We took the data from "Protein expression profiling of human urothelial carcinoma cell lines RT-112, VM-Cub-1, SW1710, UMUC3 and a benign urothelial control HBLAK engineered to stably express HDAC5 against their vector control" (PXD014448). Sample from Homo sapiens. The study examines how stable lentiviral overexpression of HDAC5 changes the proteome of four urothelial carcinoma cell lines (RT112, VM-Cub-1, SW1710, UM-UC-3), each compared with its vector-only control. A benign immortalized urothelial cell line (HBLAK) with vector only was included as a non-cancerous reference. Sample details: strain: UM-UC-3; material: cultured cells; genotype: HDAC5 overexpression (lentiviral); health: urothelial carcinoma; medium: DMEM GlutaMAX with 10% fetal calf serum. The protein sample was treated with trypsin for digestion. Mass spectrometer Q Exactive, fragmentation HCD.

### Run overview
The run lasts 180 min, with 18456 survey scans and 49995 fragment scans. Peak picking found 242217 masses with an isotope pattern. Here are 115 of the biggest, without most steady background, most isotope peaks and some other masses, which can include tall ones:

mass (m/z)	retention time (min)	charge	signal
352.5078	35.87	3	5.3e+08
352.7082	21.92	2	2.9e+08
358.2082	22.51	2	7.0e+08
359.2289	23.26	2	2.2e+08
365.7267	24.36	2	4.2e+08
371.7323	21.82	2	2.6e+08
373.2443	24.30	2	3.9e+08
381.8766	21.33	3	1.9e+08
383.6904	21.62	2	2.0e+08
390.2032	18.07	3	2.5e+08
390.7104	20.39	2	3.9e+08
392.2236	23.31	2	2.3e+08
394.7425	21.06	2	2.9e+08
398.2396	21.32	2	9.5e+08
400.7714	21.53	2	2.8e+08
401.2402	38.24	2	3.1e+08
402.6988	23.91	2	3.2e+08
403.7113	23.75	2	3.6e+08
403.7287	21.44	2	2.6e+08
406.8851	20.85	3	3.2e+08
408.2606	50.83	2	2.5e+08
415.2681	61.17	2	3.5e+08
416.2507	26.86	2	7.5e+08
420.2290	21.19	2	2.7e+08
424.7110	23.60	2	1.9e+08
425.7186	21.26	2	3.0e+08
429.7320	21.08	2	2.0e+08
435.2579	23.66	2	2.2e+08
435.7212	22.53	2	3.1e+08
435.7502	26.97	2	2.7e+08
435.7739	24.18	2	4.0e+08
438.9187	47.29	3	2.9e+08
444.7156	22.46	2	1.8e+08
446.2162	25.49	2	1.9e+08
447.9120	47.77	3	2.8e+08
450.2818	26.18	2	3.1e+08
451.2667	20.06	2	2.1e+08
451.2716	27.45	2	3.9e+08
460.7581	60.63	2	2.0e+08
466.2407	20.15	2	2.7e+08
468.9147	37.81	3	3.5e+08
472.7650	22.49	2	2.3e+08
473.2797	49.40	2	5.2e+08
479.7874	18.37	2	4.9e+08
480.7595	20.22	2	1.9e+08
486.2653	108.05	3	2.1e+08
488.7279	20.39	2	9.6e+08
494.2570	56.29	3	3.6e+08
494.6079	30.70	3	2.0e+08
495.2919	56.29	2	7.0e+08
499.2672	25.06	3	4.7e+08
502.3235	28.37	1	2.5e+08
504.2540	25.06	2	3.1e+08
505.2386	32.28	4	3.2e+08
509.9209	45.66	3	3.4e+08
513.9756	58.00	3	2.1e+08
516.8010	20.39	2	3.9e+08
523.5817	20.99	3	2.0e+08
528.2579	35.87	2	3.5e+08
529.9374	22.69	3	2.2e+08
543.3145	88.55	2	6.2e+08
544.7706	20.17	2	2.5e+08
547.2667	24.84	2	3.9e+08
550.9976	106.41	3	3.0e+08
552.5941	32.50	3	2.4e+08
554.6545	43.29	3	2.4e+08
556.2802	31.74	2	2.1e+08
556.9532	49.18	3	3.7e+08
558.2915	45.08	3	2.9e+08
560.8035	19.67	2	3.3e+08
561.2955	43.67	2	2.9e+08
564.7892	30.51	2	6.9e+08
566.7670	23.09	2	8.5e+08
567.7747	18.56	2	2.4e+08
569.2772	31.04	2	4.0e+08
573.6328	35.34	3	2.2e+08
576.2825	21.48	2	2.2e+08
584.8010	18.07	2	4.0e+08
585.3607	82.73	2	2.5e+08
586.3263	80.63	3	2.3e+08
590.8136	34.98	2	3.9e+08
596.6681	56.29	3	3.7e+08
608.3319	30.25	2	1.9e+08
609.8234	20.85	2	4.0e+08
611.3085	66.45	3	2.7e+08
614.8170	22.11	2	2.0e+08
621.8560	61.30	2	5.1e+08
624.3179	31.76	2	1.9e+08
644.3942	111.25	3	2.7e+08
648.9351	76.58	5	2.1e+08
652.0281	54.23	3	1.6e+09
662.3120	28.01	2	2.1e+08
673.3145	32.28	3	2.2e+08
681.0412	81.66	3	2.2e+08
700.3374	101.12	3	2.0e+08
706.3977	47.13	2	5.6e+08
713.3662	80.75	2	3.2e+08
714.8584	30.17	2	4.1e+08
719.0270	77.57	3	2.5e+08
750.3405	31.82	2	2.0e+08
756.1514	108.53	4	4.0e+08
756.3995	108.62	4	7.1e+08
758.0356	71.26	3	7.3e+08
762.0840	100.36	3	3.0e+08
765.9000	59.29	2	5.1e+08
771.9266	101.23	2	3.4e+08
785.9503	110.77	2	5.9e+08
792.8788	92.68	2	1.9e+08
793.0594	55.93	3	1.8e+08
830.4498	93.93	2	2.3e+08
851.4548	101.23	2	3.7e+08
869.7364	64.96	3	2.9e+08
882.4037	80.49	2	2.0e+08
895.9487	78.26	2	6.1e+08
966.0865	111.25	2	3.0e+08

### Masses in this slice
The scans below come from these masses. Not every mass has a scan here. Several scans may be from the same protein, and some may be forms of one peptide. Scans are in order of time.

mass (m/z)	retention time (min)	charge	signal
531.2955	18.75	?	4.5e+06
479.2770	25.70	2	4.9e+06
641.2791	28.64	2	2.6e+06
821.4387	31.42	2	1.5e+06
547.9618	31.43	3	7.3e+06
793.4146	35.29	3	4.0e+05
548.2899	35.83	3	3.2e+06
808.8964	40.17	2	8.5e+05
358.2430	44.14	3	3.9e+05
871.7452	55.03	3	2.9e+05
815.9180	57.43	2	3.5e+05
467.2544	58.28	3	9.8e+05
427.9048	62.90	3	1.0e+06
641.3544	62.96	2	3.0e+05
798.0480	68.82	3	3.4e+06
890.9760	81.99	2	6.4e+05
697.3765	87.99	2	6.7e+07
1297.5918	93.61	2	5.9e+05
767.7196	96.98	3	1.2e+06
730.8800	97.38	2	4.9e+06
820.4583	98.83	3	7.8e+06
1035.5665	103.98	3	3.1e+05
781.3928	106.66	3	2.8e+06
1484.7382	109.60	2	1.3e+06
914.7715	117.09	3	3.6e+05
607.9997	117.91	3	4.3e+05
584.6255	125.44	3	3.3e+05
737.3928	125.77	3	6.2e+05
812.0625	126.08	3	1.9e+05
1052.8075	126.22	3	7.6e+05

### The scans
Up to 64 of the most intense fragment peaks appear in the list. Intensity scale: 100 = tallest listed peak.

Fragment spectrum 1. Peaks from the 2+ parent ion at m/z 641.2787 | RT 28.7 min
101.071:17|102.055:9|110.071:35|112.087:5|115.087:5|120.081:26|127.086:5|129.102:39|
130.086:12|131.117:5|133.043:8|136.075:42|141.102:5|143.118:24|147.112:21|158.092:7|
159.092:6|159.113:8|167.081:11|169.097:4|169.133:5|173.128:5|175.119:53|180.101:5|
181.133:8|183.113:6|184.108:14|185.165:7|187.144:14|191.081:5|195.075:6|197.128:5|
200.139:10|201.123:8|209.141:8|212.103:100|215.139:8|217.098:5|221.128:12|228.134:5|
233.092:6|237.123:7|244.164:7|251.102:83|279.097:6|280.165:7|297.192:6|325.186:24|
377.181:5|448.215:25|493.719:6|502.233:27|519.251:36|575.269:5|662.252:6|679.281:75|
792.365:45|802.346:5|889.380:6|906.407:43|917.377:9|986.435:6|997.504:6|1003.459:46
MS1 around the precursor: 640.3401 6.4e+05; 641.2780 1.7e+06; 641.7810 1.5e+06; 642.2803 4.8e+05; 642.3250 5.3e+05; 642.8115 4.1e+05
Peak labels: int. PN 212.103; a2+ 251.102; y6+ 679.281; y1+ 175.119; y9+ 1003.459; y7+ 792.365; y8+ 906.407; imm. Y 136.075; y5+ 519.251; y9++ 502.233; y4+ 448.215; int. PNI 325.186; int. PN-CO 184.108; int. NI-CO 200.139; imm. C(cam) 133.043; y1-NH3+ 158.092; y9-NH3++ 493.719; y8-NH3+ 889.380; y6-NH3+ 662.252; y9-NH3+ 986.435; b2+ 279.097; int. NI 228.134; imm. R-NH3 112.087
Top candidate: DYPNIC(cam)AGTDR (prob. 0.99)

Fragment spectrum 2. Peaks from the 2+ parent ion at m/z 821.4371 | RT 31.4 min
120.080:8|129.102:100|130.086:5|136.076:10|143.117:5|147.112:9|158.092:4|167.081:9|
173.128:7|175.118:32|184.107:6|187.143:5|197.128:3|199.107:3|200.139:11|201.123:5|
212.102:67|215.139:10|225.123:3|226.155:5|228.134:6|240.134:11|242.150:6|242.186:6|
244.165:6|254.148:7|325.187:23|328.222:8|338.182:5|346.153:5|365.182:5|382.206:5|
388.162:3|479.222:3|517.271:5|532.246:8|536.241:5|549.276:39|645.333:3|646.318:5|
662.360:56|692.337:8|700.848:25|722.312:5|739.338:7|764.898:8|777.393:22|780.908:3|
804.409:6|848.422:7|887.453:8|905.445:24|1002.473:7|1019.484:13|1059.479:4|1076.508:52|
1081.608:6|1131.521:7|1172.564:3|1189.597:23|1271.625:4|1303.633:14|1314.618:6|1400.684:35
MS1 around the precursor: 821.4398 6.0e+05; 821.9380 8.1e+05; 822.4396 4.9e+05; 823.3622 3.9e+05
Peak labels: int. PN 212.102; y5+ 662.360; y10+ 1076.508; y4+ 549.276; y13+ 1400.684; y1+ 175.118; y13++ 700.848; y8+ 905.445; y11+ 1189.597; int. PNL 325.187; y6+ 777.393; y12+ 1303.633; y9+ 1019.484; int. NL-CO 200.139; imm. Y 136.076; y4-NH3+ 532.246; y14++ 764.898; y13-NH3++ 692.337; y7+ 848.422; int. NL 228.134; b2+ 242.186; int. PN-CO 184.107; int. KP 226.155; y2+ 338.182; int. PNLG 382.206; y1-NH3+ 158.092; y10-NH3+ 1059.479; y11-NH3+ 1172.564; y5-NH3+ 645.333
Top candidate: LKPNLGNGADLPNYR (prob. 0.99)

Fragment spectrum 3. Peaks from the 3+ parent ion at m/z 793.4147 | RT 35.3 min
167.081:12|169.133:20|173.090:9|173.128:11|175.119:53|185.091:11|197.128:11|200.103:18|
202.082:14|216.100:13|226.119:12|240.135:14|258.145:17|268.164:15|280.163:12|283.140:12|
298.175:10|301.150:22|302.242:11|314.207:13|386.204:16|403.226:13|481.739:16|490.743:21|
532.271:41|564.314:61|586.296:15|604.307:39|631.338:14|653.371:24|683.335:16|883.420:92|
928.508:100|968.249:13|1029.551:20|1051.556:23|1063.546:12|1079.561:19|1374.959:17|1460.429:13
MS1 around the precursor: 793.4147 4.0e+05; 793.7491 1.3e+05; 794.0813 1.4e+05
Peak labels: y8+ 928.508; b8+ 883.420; y4+ 532.271; b12++ 604.307; a10+ 1051.556; b3+ 301.150; b9++ 490.743; int. PV-CO 169.133; y9+ 1029.551; b10+ 1079.561; int. AGA 200.103; y2-NH3+ 258.145; b9-H2O++ 481.739; y3-NH3+ 386.204; b6+ 683.335; int. PVA 268.164; b5+ 586.296; b2+ 202.082; y5+ 631.338; y3+ 403.226; int. PSL-H2O 280.163; int. PS-H2O 167.081; b3-H2O+ 283.140; int. PV 197.128; int. PS 185.091; int. PSL 298.175; int. AT 173.090
Top candidate: NSVERPAEPVAGAATPSLVEQQK (prob. 0.99)

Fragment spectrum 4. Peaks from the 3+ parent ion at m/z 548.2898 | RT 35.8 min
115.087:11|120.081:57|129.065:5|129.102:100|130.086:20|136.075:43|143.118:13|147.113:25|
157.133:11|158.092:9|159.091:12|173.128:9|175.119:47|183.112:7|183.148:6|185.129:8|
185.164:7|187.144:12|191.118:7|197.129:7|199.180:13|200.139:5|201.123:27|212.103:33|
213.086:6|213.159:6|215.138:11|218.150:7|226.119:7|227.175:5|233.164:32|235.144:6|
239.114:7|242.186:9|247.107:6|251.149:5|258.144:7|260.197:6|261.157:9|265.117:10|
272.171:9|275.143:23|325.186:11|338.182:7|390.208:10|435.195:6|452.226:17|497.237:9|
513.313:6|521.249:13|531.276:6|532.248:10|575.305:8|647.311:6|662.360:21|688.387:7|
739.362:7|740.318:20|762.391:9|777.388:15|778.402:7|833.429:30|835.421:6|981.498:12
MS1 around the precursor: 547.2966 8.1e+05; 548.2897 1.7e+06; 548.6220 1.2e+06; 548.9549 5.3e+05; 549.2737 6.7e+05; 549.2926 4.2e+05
Against scan 2, this peptide measures about 0.99 Da heavier. Shared peaks include scan 2's b2+, y1+, y2+, y5+ and y6+.
Peak labels: y1+ 175.119; imm. Y 136.075; y4++ 275.143; y5+ 662.360; y3+ 452.226; y6+ 777.388; b10+ 981.498; int. PNL 325.186; y4-NH3+ 532.248; b2+ 242.186; int. PNLGN(deam) 497.237; y1-NH3+ 158.092; y2+ 338.182; b8-NH3+ 778.402; y3-NH3+ 435.195
Top candidate: LKPNLGN(deam)GADLPNYR (prob. 0.75) or LKPN(deam)LGNGADLPNYR (prob. 0.20)

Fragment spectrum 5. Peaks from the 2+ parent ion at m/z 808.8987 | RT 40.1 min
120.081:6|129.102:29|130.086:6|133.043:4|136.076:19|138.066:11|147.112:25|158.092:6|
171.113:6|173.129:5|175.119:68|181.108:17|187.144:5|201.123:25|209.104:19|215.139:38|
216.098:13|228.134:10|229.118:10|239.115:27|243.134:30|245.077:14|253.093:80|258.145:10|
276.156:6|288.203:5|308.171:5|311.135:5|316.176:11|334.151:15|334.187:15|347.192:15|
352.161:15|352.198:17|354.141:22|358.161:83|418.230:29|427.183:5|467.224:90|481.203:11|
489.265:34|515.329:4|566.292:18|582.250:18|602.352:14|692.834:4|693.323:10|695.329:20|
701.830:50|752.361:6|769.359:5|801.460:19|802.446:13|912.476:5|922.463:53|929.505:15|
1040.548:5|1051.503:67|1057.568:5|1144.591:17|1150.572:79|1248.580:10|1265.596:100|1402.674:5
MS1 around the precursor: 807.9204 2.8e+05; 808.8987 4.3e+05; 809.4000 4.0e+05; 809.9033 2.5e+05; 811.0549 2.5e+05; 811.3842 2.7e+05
Peak labels: y10+ 1265.596; b4+ 467.224; int. HD 253.093; b10+ 1150.572; y1+ 175.119; y8+ 1051.503; b8+ 922.463; y11++ 701.830; b2+ 215.139; int. EL 243.134; int. TH 239.115; int. VE-CO 201.123; int. THD 354.141; b6+ 695.329; imm. Y 136.076; b5+ 566.292; y4+ 582.250; b3+ 352.198; b3-H2O+ 334.187; int. HDV 352.161; int. HDVE 481.203; y11-NH3++ 693.323; y10-NH3+ 1248.580; int. LN 228.134; int. VE 229.118; y12++ 752.361; y1-NH3+ 158.092; a2+ 187.144; y11-H2O++ 692.834
Top candidate: LTHDVELNLDYER (prob. 0.99)

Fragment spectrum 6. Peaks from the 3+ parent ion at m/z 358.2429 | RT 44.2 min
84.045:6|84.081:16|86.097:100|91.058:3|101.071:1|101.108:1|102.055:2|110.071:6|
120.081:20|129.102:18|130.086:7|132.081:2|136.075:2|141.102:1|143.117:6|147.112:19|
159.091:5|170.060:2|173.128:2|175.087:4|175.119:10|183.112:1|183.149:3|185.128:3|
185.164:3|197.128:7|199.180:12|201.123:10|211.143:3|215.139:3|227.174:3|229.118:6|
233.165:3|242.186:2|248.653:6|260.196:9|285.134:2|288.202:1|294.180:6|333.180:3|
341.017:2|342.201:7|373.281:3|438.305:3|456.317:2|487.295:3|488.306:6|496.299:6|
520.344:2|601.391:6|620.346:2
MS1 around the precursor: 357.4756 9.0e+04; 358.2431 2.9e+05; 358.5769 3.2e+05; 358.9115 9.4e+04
Peak labels: imm. L/I 86.097; imm. F 120.081; y1+ 147.112; y1-H2O+ 129.102; imm. K-NH3 84.081; int. IL-CO 199.180; y1-NH3+ 130.086; int. LT-H2O 197.128; y2+ 294.180; int. IL 227.174; int. PI-CO 183.149; int. PI 211.143; int. LT 215.139; b4-H2O+ 438.305; b4+ 456.317; b2+ 242.186; y4+ 520.344; a1+ 101.108
Top candidate: KILTPIIFK (prob. 0.99)

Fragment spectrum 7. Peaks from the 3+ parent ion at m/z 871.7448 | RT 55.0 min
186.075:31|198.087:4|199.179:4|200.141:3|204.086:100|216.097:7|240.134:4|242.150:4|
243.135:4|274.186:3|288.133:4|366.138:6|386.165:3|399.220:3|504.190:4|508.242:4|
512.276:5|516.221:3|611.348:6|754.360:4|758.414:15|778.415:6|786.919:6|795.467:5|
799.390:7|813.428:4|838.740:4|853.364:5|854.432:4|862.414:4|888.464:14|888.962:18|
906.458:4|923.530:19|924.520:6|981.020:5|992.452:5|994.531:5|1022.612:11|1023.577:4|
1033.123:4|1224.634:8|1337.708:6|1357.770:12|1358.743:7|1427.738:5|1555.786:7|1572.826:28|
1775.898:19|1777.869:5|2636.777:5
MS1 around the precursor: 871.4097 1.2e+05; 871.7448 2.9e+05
Peak labels: ox HexNAc 204.086; ox HexNAc-H2O 186.075; Y0+ 1572.826; y8+ 923.530; Y1+ 1775.898; Y1++ iso1 888.962; Y1++ 888.464; y12+ 1357.770; y9+ 1022.612; b2+ 216.097; Y0++ 786.919; ox HexHexNAc 366.138; y5+ 611.348; y7+ 795.467; y4+ 512.276; b2-H2O+ 198.087; b4-H2O+ 386.165
Top candidate: TNSTFVQALVEHVK, glycosylated (about 1038 Da of glycan, composition uncertain), taking the precursor as the M+2 isotope peak (prob. 0.90)

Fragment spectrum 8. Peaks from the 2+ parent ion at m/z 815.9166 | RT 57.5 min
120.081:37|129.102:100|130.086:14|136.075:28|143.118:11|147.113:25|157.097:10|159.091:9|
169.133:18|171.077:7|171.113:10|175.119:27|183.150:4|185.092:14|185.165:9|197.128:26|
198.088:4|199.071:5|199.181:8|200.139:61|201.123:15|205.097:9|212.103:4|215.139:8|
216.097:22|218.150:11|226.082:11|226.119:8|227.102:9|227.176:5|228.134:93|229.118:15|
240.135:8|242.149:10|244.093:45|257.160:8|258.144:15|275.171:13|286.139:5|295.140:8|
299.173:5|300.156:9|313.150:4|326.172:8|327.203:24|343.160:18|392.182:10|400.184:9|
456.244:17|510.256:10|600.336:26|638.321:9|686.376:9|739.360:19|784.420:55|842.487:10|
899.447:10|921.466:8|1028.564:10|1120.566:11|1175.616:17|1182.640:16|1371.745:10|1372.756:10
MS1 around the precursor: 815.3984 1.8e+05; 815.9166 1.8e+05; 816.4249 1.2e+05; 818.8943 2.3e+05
Peak labels: a1+ 129.102; b2+ 228.134; a2+ 200.139; y7+ 784.420; imm. Y 136.075; y5+ 600.336; y1+ 147.113; b3+ 327.203; b4+ 456.244; y2-NH3+ 258.144; int. VE 229.118; int. VE-CO 201.123; y1-NH3+ 130.086; int. PS 185.092; y2+ 275.171; int. AV-CO 143.118; int. AV 171.113; y8+ 899.447; int. VEY 392.182; b1+ 157.097; int. PSPEV 510.256; int. PE 227.102; int. AVE 300.156; y2-H2O+ 257.160; int. LDP 326.172
Top candidate: (cam)-VAVEYLDPSPEVQK (prob. 0.90)

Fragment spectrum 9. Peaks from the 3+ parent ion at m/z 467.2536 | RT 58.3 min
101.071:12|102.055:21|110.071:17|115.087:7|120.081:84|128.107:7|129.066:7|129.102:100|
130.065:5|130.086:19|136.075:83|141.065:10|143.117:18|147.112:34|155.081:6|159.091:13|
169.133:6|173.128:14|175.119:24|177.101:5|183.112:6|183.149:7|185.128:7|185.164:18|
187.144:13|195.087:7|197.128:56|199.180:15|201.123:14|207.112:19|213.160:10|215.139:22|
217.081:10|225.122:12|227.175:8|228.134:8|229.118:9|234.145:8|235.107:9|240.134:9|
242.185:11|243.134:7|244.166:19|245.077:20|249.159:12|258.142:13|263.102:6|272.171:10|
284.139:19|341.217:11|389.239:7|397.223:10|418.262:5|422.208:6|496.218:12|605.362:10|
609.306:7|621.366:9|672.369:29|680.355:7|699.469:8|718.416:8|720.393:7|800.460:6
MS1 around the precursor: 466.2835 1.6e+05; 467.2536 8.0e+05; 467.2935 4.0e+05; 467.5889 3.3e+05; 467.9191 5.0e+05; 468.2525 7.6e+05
Peak labels: y1-H2O+ 129.102; y1+ 147.112; y5+ 672.369; a2+ 215.139; a1+ 102.055; y1-NH3+ 130.086; y2-H2O+ 258.142; imm. W 159.091; b2-H2O+ 225.122; b2+ 243.134; y3+ 389.239; y6+ 800.460
Top candidate: ELDELKPWIEK (prob. 0.99)

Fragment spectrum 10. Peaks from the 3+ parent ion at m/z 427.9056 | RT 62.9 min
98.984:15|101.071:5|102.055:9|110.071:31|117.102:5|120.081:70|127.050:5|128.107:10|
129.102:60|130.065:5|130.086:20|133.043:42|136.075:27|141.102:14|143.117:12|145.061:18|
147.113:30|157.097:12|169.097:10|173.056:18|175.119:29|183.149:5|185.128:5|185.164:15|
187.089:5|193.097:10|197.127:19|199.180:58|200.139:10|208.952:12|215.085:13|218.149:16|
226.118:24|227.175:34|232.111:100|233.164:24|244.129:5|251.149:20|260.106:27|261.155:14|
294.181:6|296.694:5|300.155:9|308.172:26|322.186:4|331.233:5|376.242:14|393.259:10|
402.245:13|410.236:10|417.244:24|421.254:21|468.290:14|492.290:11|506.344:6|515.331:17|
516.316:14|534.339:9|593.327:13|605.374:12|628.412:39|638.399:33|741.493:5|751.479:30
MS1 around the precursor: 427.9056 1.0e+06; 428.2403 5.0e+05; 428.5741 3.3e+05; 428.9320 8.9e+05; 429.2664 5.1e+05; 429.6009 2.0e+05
Peak labels: y1-H2O+ 129.102; imm. C(cam) 133.043; y6+ 638.399; imm. H 110.071; y1+ 147.113; y7+ 751.479; y1-NH3+ 130.086; b2+ 173.056; a2+ 145.061; y2+ 218.149; y4+ 468.290; y7++ 376.242; y2-H2O+ 200.139; a3+ 244.129; y3+ 331.233
Top candidate: DGVC(cam)VLGLHLAK (prob. 0.99)

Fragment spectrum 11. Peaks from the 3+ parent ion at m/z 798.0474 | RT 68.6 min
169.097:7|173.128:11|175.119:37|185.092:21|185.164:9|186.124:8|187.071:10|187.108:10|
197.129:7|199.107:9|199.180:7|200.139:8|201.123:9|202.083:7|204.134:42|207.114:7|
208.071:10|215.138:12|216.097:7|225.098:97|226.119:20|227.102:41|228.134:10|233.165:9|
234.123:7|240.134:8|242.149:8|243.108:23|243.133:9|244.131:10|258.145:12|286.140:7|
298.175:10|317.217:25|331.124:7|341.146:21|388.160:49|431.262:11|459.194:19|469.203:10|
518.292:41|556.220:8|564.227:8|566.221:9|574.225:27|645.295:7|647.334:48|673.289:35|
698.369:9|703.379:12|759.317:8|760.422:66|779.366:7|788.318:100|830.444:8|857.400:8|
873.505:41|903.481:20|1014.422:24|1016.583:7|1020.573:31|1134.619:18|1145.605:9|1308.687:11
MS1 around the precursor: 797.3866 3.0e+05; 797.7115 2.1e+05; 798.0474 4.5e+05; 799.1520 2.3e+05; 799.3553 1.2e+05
Peak labels: none
Top candidate: no reliable match

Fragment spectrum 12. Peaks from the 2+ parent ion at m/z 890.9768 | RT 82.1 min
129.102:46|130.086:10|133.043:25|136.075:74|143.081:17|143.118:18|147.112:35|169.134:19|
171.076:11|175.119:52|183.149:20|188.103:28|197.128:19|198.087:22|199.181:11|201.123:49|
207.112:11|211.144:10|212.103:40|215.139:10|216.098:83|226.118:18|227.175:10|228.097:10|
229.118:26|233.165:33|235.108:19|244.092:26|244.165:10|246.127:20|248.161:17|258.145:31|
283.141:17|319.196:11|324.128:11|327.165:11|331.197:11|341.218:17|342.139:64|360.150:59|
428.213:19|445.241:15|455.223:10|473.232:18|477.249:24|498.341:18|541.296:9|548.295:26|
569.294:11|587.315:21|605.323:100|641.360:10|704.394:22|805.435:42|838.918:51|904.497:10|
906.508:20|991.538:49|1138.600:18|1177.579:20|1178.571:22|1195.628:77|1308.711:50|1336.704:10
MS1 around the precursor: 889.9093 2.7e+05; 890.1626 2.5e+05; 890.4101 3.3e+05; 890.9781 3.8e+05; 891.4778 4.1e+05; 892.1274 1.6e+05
Peak labels: y6+ 605.323; b2+ 216.098; y12+ 1195.628; b4-H2O+ 342.139; b4+ 360.150; y13+ 1308.711; int. VT 201.123; y10+ 991.538; y1-H2O+ 129.102; y8+ 805.435; y1+ 147.112; int. SGI 258.145; a2+ 188.103; y5+ 548.295; y7+ 704.394; b2-H2O+ 198.087; y6-H2O+ 587.315; int. FS 235.108; b5+ 473.232; y11+ 1138.600; y2+ 248.161; int. GILG 341.218; a5+ 445.241; int. FS-CO 207.112; y3+ 319.196; int. IL-CO 199.181; b6-NH3+ 569.294; int. IL 227.175; y1-NH3+ 130.086; b5-H2O+ 455.223; y9+ 904.497
Top candidate: NTSGILGFSVTVGTQATK (prob. 0.99)

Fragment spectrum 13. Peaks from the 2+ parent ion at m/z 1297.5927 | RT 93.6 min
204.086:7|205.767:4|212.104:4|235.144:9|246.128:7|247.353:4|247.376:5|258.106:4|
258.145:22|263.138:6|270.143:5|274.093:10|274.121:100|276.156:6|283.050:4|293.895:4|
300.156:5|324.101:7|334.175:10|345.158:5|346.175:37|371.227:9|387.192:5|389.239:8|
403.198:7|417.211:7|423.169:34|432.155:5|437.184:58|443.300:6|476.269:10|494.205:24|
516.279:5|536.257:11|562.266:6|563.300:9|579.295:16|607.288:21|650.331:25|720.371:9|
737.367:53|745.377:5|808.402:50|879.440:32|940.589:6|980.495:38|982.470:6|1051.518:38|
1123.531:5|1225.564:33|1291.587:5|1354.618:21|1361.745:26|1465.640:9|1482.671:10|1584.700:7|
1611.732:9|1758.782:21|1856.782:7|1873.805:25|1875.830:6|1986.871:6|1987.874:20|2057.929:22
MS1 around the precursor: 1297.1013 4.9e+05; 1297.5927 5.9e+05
Peak labels: b2+ 274.121; b3+ 437.184; y7+ 737.367; y8+ 808.402; int. C(cam)YV 423.169; y6+ 650.331; int. C(cam)YVA 494.205; y2-H2O+ 258.145; b5+ 607.288; a5+ 579.295; b4+ 536.257; y4+ 476.269; int. YVA 334.175; y3-H2O+ 371.227; y5+ 563.300; b6+ 720.371; int. YV-CO 235.144; y3+ 389.239; a2+ 246.128; int. C(cam)Y 324.101; y2+ 276.156; int. YV 263.138; b8+ 982.470; int. ALD 300.156; int. EQ 258.106
Top candidate: LC(cam)YVALDFEQEM(ox)ATVASSSSLEK (prob. 0.90)

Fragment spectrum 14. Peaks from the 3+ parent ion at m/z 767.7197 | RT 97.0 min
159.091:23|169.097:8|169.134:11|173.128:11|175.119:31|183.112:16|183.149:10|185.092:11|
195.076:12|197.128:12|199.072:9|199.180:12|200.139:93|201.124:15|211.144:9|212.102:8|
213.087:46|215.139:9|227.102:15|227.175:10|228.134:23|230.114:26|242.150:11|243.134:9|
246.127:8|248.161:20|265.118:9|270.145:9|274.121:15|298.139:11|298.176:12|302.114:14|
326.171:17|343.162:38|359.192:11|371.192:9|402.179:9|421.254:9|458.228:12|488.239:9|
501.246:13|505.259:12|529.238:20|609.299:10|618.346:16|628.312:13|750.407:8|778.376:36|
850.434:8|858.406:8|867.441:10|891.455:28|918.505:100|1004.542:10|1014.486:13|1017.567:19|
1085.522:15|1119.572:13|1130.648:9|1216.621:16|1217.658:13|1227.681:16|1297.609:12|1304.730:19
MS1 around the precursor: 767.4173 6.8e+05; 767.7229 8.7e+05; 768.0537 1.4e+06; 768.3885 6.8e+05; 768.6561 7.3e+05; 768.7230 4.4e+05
Peak labels: a2+ 200.139; b3+ 343.162; y6+ 778.376; y7+ 891.455; imm. W 159.091; b2+ 228.134; b4+ 529.238; y2+ 248.161; int. PDI 326.171; y5+ 618.346; y10+ 1216.621; b9+ 1085.522; b8+ 1014.486; y9+ 1119.572; b5+ 628.312; a4+ 501.246; y4+ 505.259; b11+ 1297.609; y3-H2O+ 359.192; int. EAP 298.139; y8+ 1004.542; b7-H2O+ 867.441; y4-NH3+ 488.239; int. C(cam)LQ 402.179; int. LQE 371.192
Top candidate: (cam)-GLDWVKEEAPDILC(cam)LQETK (prob. 0.75)

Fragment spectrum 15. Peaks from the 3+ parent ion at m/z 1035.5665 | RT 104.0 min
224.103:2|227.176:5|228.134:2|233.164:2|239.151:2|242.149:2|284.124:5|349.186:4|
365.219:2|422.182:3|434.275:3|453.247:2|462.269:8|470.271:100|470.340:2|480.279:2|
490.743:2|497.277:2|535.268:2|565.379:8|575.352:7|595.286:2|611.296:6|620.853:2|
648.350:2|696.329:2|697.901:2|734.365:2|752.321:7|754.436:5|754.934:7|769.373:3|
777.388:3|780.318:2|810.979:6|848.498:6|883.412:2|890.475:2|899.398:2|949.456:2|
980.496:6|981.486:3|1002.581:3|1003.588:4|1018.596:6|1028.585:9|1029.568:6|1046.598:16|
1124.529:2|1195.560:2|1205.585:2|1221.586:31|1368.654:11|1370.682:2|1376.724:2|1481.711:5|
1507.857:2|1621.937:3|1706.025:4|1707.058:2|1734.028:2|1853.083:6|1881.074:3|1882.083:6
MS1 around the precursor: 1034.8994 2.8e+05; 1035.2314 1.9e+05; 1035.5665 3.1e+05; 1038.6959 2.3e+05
Peak labels: y4+ 470.271; y13+ 1221.586; b10+ 1046.598; y14+ 1368.654; b10-H2O+ 1028.585; b5+ 565.379; int. PPPGL 462.269; b15++ iso1 754.934; int. PPPGLL 575.352; b8+ 848.498; b18+ iso1 1882.083; b10-NH3+ 1029.568; y13++ 611.296; a10+ 1018.596; b16++ 810.979; b15++ 754.436; int. PGE 284.124; y15+ 1481.711; int. LL 227.176; a17+ 1706.025; int. PPPG 349.186; y7+ 769.373; b18+ 1881.074; b17+ 1734.028; b15+ 1507.857; y9+ 883.412; b14++ 697.901; y10++ 490.743; y12+ 1124.529; y4-NH3+ 453.247; b2-NH3+ 239.151; int. PPGL 365.219; b12++ 620.853
Top candidate: VRPVLPGEPTPPPGLLLFPSGPGGPSDPPTR selected as M+3 (prob. 0.90)

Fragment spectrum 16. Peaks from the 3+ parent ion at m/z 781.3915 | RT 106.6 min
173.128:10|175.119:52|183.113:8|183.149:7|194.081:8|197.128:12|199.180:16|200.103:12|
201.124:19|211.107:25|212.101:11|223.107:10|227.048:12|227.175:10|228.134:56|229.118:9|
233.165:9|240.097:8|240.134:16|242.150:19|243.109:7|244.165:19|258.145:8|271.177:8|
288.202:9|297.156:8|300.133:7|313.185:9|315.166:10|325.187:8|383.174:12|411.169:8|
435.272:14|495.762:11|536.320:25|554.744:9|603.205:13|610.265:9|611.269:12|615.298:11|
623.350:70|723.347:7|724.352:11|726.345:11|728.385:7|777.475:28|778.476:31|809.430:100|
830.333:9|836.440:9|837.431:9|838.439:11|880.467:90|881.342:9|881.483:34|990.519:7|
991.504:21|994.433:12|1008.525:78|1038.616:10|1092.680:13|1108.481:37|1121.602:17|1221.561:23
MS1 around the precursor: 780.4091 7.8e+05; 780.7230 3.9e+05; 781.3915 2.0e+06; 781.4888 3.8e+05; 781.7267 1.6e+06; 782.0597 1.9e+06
Peak labels: y6+ 809.430; y7+ 880.467; y8+ 1008.525; y5+ 623.350; b2+ 228.134; y1+ 175.119; b9+ 1108.481; b2-NH3+ 211.107; y4+ 536.320; b10+ 1221.561; y8-NH3+ 991.504; int. LQ 242.150; int. DL-CO 201.124; y9+ 1121.602; int. LL-CO 199.180; int. EK-H2O 240.134; y3+ 435.272; int. QA 200.103; y8-H2O++ 495.762; b3+ 315.166; int. LL 227.175; int. LQA 313.185; int. DL 229.118; y2+ 288.202; b9++ 554.744; int. EK 258.145; b3-H2O+ 297.156; y2-NH3+ 271.177; b12-NH3++ 723.347; y8-H2O+ 990.519
Top candidate: VQSYEKEEDLLQAWSTFIR (prob. 0.99)

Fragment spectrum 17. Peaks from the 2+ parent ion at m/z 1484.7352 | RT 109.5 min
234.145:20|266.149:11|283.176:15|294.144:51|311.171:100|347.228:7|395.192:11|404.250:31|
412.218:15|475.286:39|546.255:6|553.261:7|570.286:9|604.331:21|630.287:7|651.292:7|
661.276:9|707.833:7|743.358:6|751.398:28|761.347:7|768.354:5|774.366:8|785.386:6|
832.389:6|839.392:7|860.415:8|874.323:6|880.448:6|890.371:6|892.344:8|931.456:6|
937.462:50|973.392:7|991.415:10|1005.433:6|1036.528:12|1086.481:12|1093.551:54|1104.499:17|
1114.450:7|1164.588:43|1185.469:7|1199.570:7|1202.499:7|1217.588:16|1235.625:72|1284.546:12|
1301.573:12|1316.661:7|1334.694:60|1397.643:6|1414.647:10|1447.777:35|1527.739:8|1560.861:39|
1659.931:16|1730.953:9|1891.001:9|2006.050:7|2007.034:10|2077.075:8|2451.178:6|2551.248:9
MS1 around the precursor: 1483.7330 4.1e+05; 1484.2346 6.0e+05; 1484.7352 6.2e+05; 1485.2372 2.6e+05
Peak labels: b19-H2O++ 1093.551; b8-H2O+ 774.366; y21-NH3+ 2451.178
Top candidate: VAAMQHGPLPTWM(ox)ETPRQRSESLSSR (prob. 0.35)

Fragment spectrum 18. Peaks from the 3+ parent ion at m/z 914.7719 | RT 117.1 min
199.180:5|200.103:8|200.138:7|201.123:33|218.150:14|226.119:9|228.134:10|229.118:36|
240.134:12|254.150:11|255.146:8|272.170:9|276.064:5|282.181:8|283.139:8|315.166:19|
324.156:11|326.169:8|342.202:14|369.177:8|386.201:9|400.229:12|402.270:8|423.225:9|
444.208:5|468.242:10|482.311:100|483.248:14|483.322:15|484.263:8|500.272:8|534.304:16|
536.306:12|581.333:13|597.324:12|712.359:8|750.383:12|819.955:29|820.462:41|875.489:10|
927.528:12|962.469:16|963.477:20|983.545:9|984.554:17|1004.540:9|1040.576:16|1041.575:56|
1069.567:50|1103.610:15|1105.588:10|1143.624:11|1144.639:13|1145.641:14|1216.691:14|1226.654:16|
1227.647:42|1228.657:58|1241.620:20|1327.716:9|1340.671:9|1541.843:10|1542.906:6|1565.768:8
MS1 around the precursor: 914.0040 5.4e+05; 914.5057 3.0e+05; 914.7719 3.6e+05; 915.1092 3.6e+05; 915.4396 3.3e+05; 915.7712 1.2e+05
Peak labels: y4+ 482.311; y9+ 1069.567; y11+ 1241.620; b3+ 315.166; y5+ 597.324; y12+ 1340.671; b4+ 386.201; int. DPLP 423.225; y2+ 272.170; y2-NH3+ 255.146; b4-NH3+ 369.177; int. DPL 326.169; y6+ 712.359
Top candidate: SVQAAC(cam)DWLFSHVGDPFLDDPLPR (prob. 0.90)

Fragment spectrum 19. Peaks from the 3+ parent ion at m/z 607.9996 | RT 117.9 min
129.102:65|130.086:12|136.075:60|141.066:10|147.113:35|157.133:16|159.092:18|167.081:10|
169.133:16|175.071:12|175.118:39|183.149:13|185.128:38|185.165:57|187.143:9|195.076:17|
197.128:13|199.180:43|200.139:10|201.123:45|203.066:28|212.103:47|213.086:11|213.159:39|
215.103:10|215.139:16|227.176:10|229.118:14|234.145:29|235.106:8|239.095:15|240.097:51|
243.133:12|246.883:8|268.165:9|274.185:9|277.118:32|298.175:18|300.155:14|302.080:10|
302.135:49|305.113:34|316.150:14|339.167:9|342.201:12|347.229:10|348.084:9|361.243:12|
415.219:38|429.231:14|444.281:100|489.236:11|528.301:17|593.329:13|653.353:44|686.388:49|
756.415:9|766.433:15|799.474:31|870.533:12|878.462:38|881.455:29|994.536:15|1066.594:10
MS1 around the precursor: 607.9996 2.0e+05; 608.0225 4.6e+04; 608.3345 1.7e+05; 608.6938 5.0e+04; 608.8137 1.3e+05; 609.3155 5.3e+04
Peak labels: y1-H2O+ 129.102; imm. Y 136.075; b3+ 302.135; y5+ 653.353; b4+ 415.219; y1+ 147.113; y7+ 881.455; b2+ 203.066; b5+ 528.301; y6+ 766.433; y8+ 994.536; int. ALD 300.155; y1-NH3+ 130.086; int. LDI 342.201; y3+ 361.243; a2+ 175.071
Top candidate: SDVLLGTAALDIYETLK (prob. 0.99)

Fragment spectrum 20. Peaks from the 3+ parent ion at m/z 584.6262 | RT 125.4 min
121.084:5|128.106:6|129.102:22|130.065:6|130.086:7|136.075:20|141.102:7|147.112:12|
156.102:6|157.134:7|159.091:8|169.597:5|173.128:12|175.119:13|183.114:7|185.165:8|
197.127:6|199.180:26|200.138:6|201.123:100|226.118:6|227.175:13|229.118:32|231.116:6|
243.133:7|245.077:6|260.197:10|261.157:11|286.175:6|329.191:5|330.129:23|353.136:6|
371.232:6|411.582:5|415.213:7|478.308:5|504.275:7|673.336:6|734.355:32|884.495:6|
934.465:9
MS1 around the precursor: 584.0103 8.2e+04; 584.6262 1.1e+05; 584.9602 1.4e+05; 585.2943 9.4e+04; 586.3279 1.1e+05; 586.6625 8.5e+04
Peak labels: a2+ 201.123; b2+ 229.118; y6+ 734.355; int. VDD 330.129; y1-H2O+ 129.102; y1+ 147.112; int. IF 261.157; y2+ 260.197; y8+ 934.465; y1-NH3+ 130.086; int. EI 243.133; y3-H2O+ 371.232; int. ED 245.077
Top candidate: DLVDDIFTVTEDEIK (prob. 0.90)

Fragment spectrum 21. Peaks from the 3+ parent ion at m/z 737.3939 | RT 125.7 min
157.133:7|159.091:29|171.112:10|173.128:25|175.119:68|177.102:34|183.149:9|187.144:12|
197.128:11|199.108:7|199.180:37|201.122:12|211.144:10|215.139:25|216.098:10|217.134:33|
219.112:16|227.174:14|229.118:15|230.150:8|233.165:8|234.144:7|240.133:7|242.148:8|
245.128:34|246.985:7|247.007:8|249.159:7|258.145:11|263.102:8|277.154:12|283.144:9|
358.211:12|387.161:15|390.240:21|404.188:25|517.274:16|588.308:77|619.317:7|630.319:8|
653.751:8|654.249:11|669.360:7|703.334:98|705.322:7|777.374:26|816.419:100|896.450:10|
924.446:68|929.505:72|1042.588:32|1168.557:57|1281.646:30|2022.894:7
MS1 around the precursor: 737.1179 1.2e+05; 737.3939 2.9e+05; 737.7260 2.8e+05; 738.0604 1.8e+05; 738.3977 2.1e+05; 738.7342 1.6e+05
Peak labels: y7+ 816.419; y6+ 703.334; y5+ 588.308; y8+ 929.505; b8+ 924.446; y1+ 175.119; b10+ 1168.557; int. II-CO 199.180; int. FP 245.128; int. FP-CO 217.134; y9+ 1042.588; b11+ 1281.646; b7+ 777.374; y3+ 404.188; int. TL 215.139; y4+ 517.274; y3-NH3+ 387.161; int. LD 229.118; int. II 227.174; int. TL-CO 187.144; int. PFI 358.211; int. LD-CO 201.122; int. TL-H2O 197.128; a8+ 896.450; b2+ 230.150
Top candidate: KTLDDGFFPFIILDAINDR (prob. 0.90)

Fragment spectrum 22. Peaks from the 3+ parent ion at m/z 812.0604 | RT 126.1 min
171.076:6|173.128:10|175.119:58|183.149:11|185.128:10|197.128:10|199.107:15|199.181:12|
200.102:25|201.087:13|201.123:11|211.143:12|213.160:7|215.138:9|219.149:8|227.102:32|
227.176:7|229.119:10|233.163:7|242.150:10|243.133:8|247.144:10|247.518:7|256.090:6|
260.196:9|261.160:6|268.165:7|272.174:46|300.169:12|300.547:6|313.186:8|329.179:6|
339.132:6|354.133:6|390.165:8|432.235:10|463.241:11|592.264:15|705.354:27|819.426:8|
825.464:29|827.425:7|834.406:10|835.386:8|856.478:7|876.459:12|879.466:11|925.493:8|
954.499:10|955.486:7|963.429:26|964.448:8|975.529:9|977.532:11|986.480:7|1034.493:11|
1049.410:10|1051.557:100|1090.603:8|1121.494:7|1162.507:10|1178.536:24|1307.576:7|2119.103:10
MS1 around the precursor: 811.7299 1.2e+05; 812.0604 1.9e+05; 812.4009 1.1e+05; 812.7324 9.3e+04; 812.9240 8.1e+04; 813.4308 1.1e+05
Peak labels: y1+ 175.119; a2+ 272.174; y5+ 705.354; y7+ 963.429; y10+ 1178.536; y4+ 592.264; b2+ 300.169; y8+ 1034.493; y6+ 834.406; y3+ 432.235; b9-H2O+ 925.493; y9+ 1121.494; y11+ 1307.576
Top candidate: WIVADSISAALEGSAEELC(cam)AWR (prob. 0.99)

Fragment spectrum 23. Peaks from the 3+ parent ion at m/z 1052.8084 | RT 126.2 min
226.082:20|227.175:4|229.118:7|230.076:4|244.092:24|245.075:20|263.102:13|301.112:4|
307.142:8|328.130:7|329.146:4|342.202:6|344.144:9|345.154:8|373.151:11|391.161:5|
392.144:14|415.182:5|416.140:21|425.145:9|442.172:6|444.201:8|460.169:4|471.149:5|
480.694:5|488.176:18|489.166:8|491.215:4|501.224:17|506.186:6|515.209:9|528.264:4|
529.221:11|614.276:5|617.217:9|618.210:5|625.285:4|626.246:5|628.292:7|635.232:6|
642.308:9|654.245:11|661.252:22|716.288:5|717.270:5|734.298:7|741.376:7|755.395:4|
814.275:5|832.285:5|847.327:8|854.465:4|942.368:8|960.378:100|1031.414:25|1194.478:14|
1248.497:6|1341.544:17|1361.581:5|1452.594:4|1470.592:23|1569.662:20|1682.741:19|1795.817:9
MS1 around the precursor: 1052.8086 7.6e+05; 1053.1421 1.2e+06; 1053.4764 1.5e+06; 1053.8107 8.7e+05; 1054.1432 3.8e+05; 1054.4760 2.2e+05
Peak labels: y7+ 960.378; y8+ 1031.414; b2+ 244.092; y11+ 1470.592; y5+ 661.252; int. NDAD 416.140; b2-H2O+ 226.082; int. DE 245.075; y12+ 1569.662; y13+ 1682.741; b4-H2O+ 488.176; y4+ 501.224; y10+ 1341.544; y9+ 1194.478; int. FDE 392.144; int. FD 263.102; b3-H2O+ 373.151; int. P(ox)WC(cam)GH 654.245; y14+ 1795.817; int. DEV 344.144; b5-H2O+ 617.217; y3+ 444.201; y2+ 307.142; y6+ 847.327; int. EV 229.118; b6+ 734.298; b5+ 635.232; b4+ 506.186; int. DII 342.202; b11+ 1248.497; b6-H2O+ 716.288; b3+ 391.161; int. P(ox)WC(cam)GHC(cam) 814.275; b12+ 1361.581; int. DADI 415.182; y7++ 480.694; b6-NH3+ 717.270; int. ND 230.076; int. FDEV 491.215; int. VND 329.146; int. II 227.175; int. NDA 301.112
Top candidate: ENFDEVVNDADIILVEFYAP(ox)WC(cam)GHC(cam)K (prob. 0.60) or ENFDEVVNDADIILVEFYAPW(ox)C(cam)GHC(cam)K (prob. 0.30)

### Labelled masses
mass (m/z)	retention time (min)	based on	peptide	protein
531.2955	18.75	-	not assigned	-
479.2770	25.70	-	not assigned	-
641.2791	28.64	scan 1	DYPNIC(cam)AGTDR	UPP1
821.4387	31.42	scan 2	LKPNLGNGADLPNYR	NUDC
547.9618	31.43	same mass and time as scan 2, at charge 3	LKPNLGNGADLPNYR	NUDC
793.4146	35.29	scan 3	NSVERPAEPVAGAATPSLVEQQK	DIDO1
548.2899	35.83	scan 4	LKPNLGN(deam)GADLPNYR (site uncertain)	NUDC
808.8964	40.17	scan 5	LTHDVELNLDYER	TFRC
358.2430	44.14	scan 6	KILTPIIFK	MRPS22
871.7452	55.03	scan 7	TNSTFVQALVEHVK with an N-glycan of about 1038 Da, composition not settled, taking the precursor as the M+2 isotope peak	PSAP
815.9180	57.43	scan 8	(cam)-VAVEYLDPSPEVQK	BUB3
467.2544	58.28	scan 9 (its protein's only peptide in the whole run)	ELDELKPWIEK	PRPF3 (rests on one peptide)
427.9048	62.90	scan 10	DGVC(cam)VLGLHLAK	NUP188
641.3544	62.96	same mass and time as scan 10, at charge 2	DGVC(cam)VLGLHLAK	NUP188
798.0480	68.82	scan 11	not assigned	-
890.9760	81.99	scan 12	NTSGILGFSVTVGTQATK	NRDC
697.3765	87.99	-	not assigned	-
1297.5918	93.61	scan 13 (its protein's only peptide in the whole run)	LC(cam)YVALDFEQEM(ox)ATVASSSSLEK	POTEF (rests on one peptide)
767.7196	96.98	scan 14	(cam)-GLDWVKEEAPDILC(cam)LQETK (uncertain)	APEX1, if the peptide is right
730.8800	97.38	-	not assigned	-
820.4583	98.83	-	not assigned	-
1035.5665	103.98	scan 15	VRPVLPGEPTPPPGLLLFPSGPGGPSDPPTR selected as M+3	-
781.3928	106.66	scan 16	VQSYEKEEDLLQAWSTFIR	POLD1
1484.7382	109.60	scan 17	VAAMQHGPLPTWM(ox)ETPRQRSESLSSR (only a guess)	-
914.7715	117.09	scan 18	SVQAAC(cam)DWLFSHVGDPFLDDPLPR	UBASH3B
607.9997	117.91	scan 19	SDVLLGTAALDIYETLK	ITCH
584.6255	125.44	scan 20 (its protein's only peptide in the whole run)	DLVDDIFTVTEDEIK	SRR (rests on one peptide)
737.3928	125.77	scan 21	KTLDDGFFPFIILDAINDR	YLPM1
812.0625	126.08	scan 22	WIVADSISAALEGSAEELC(cam)AWR	URB1
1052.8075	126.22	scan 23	ENFDEVVNDADIILVEFYAP(ox)WC(cam)GHC(cam)K (site uncertain)	PDIA4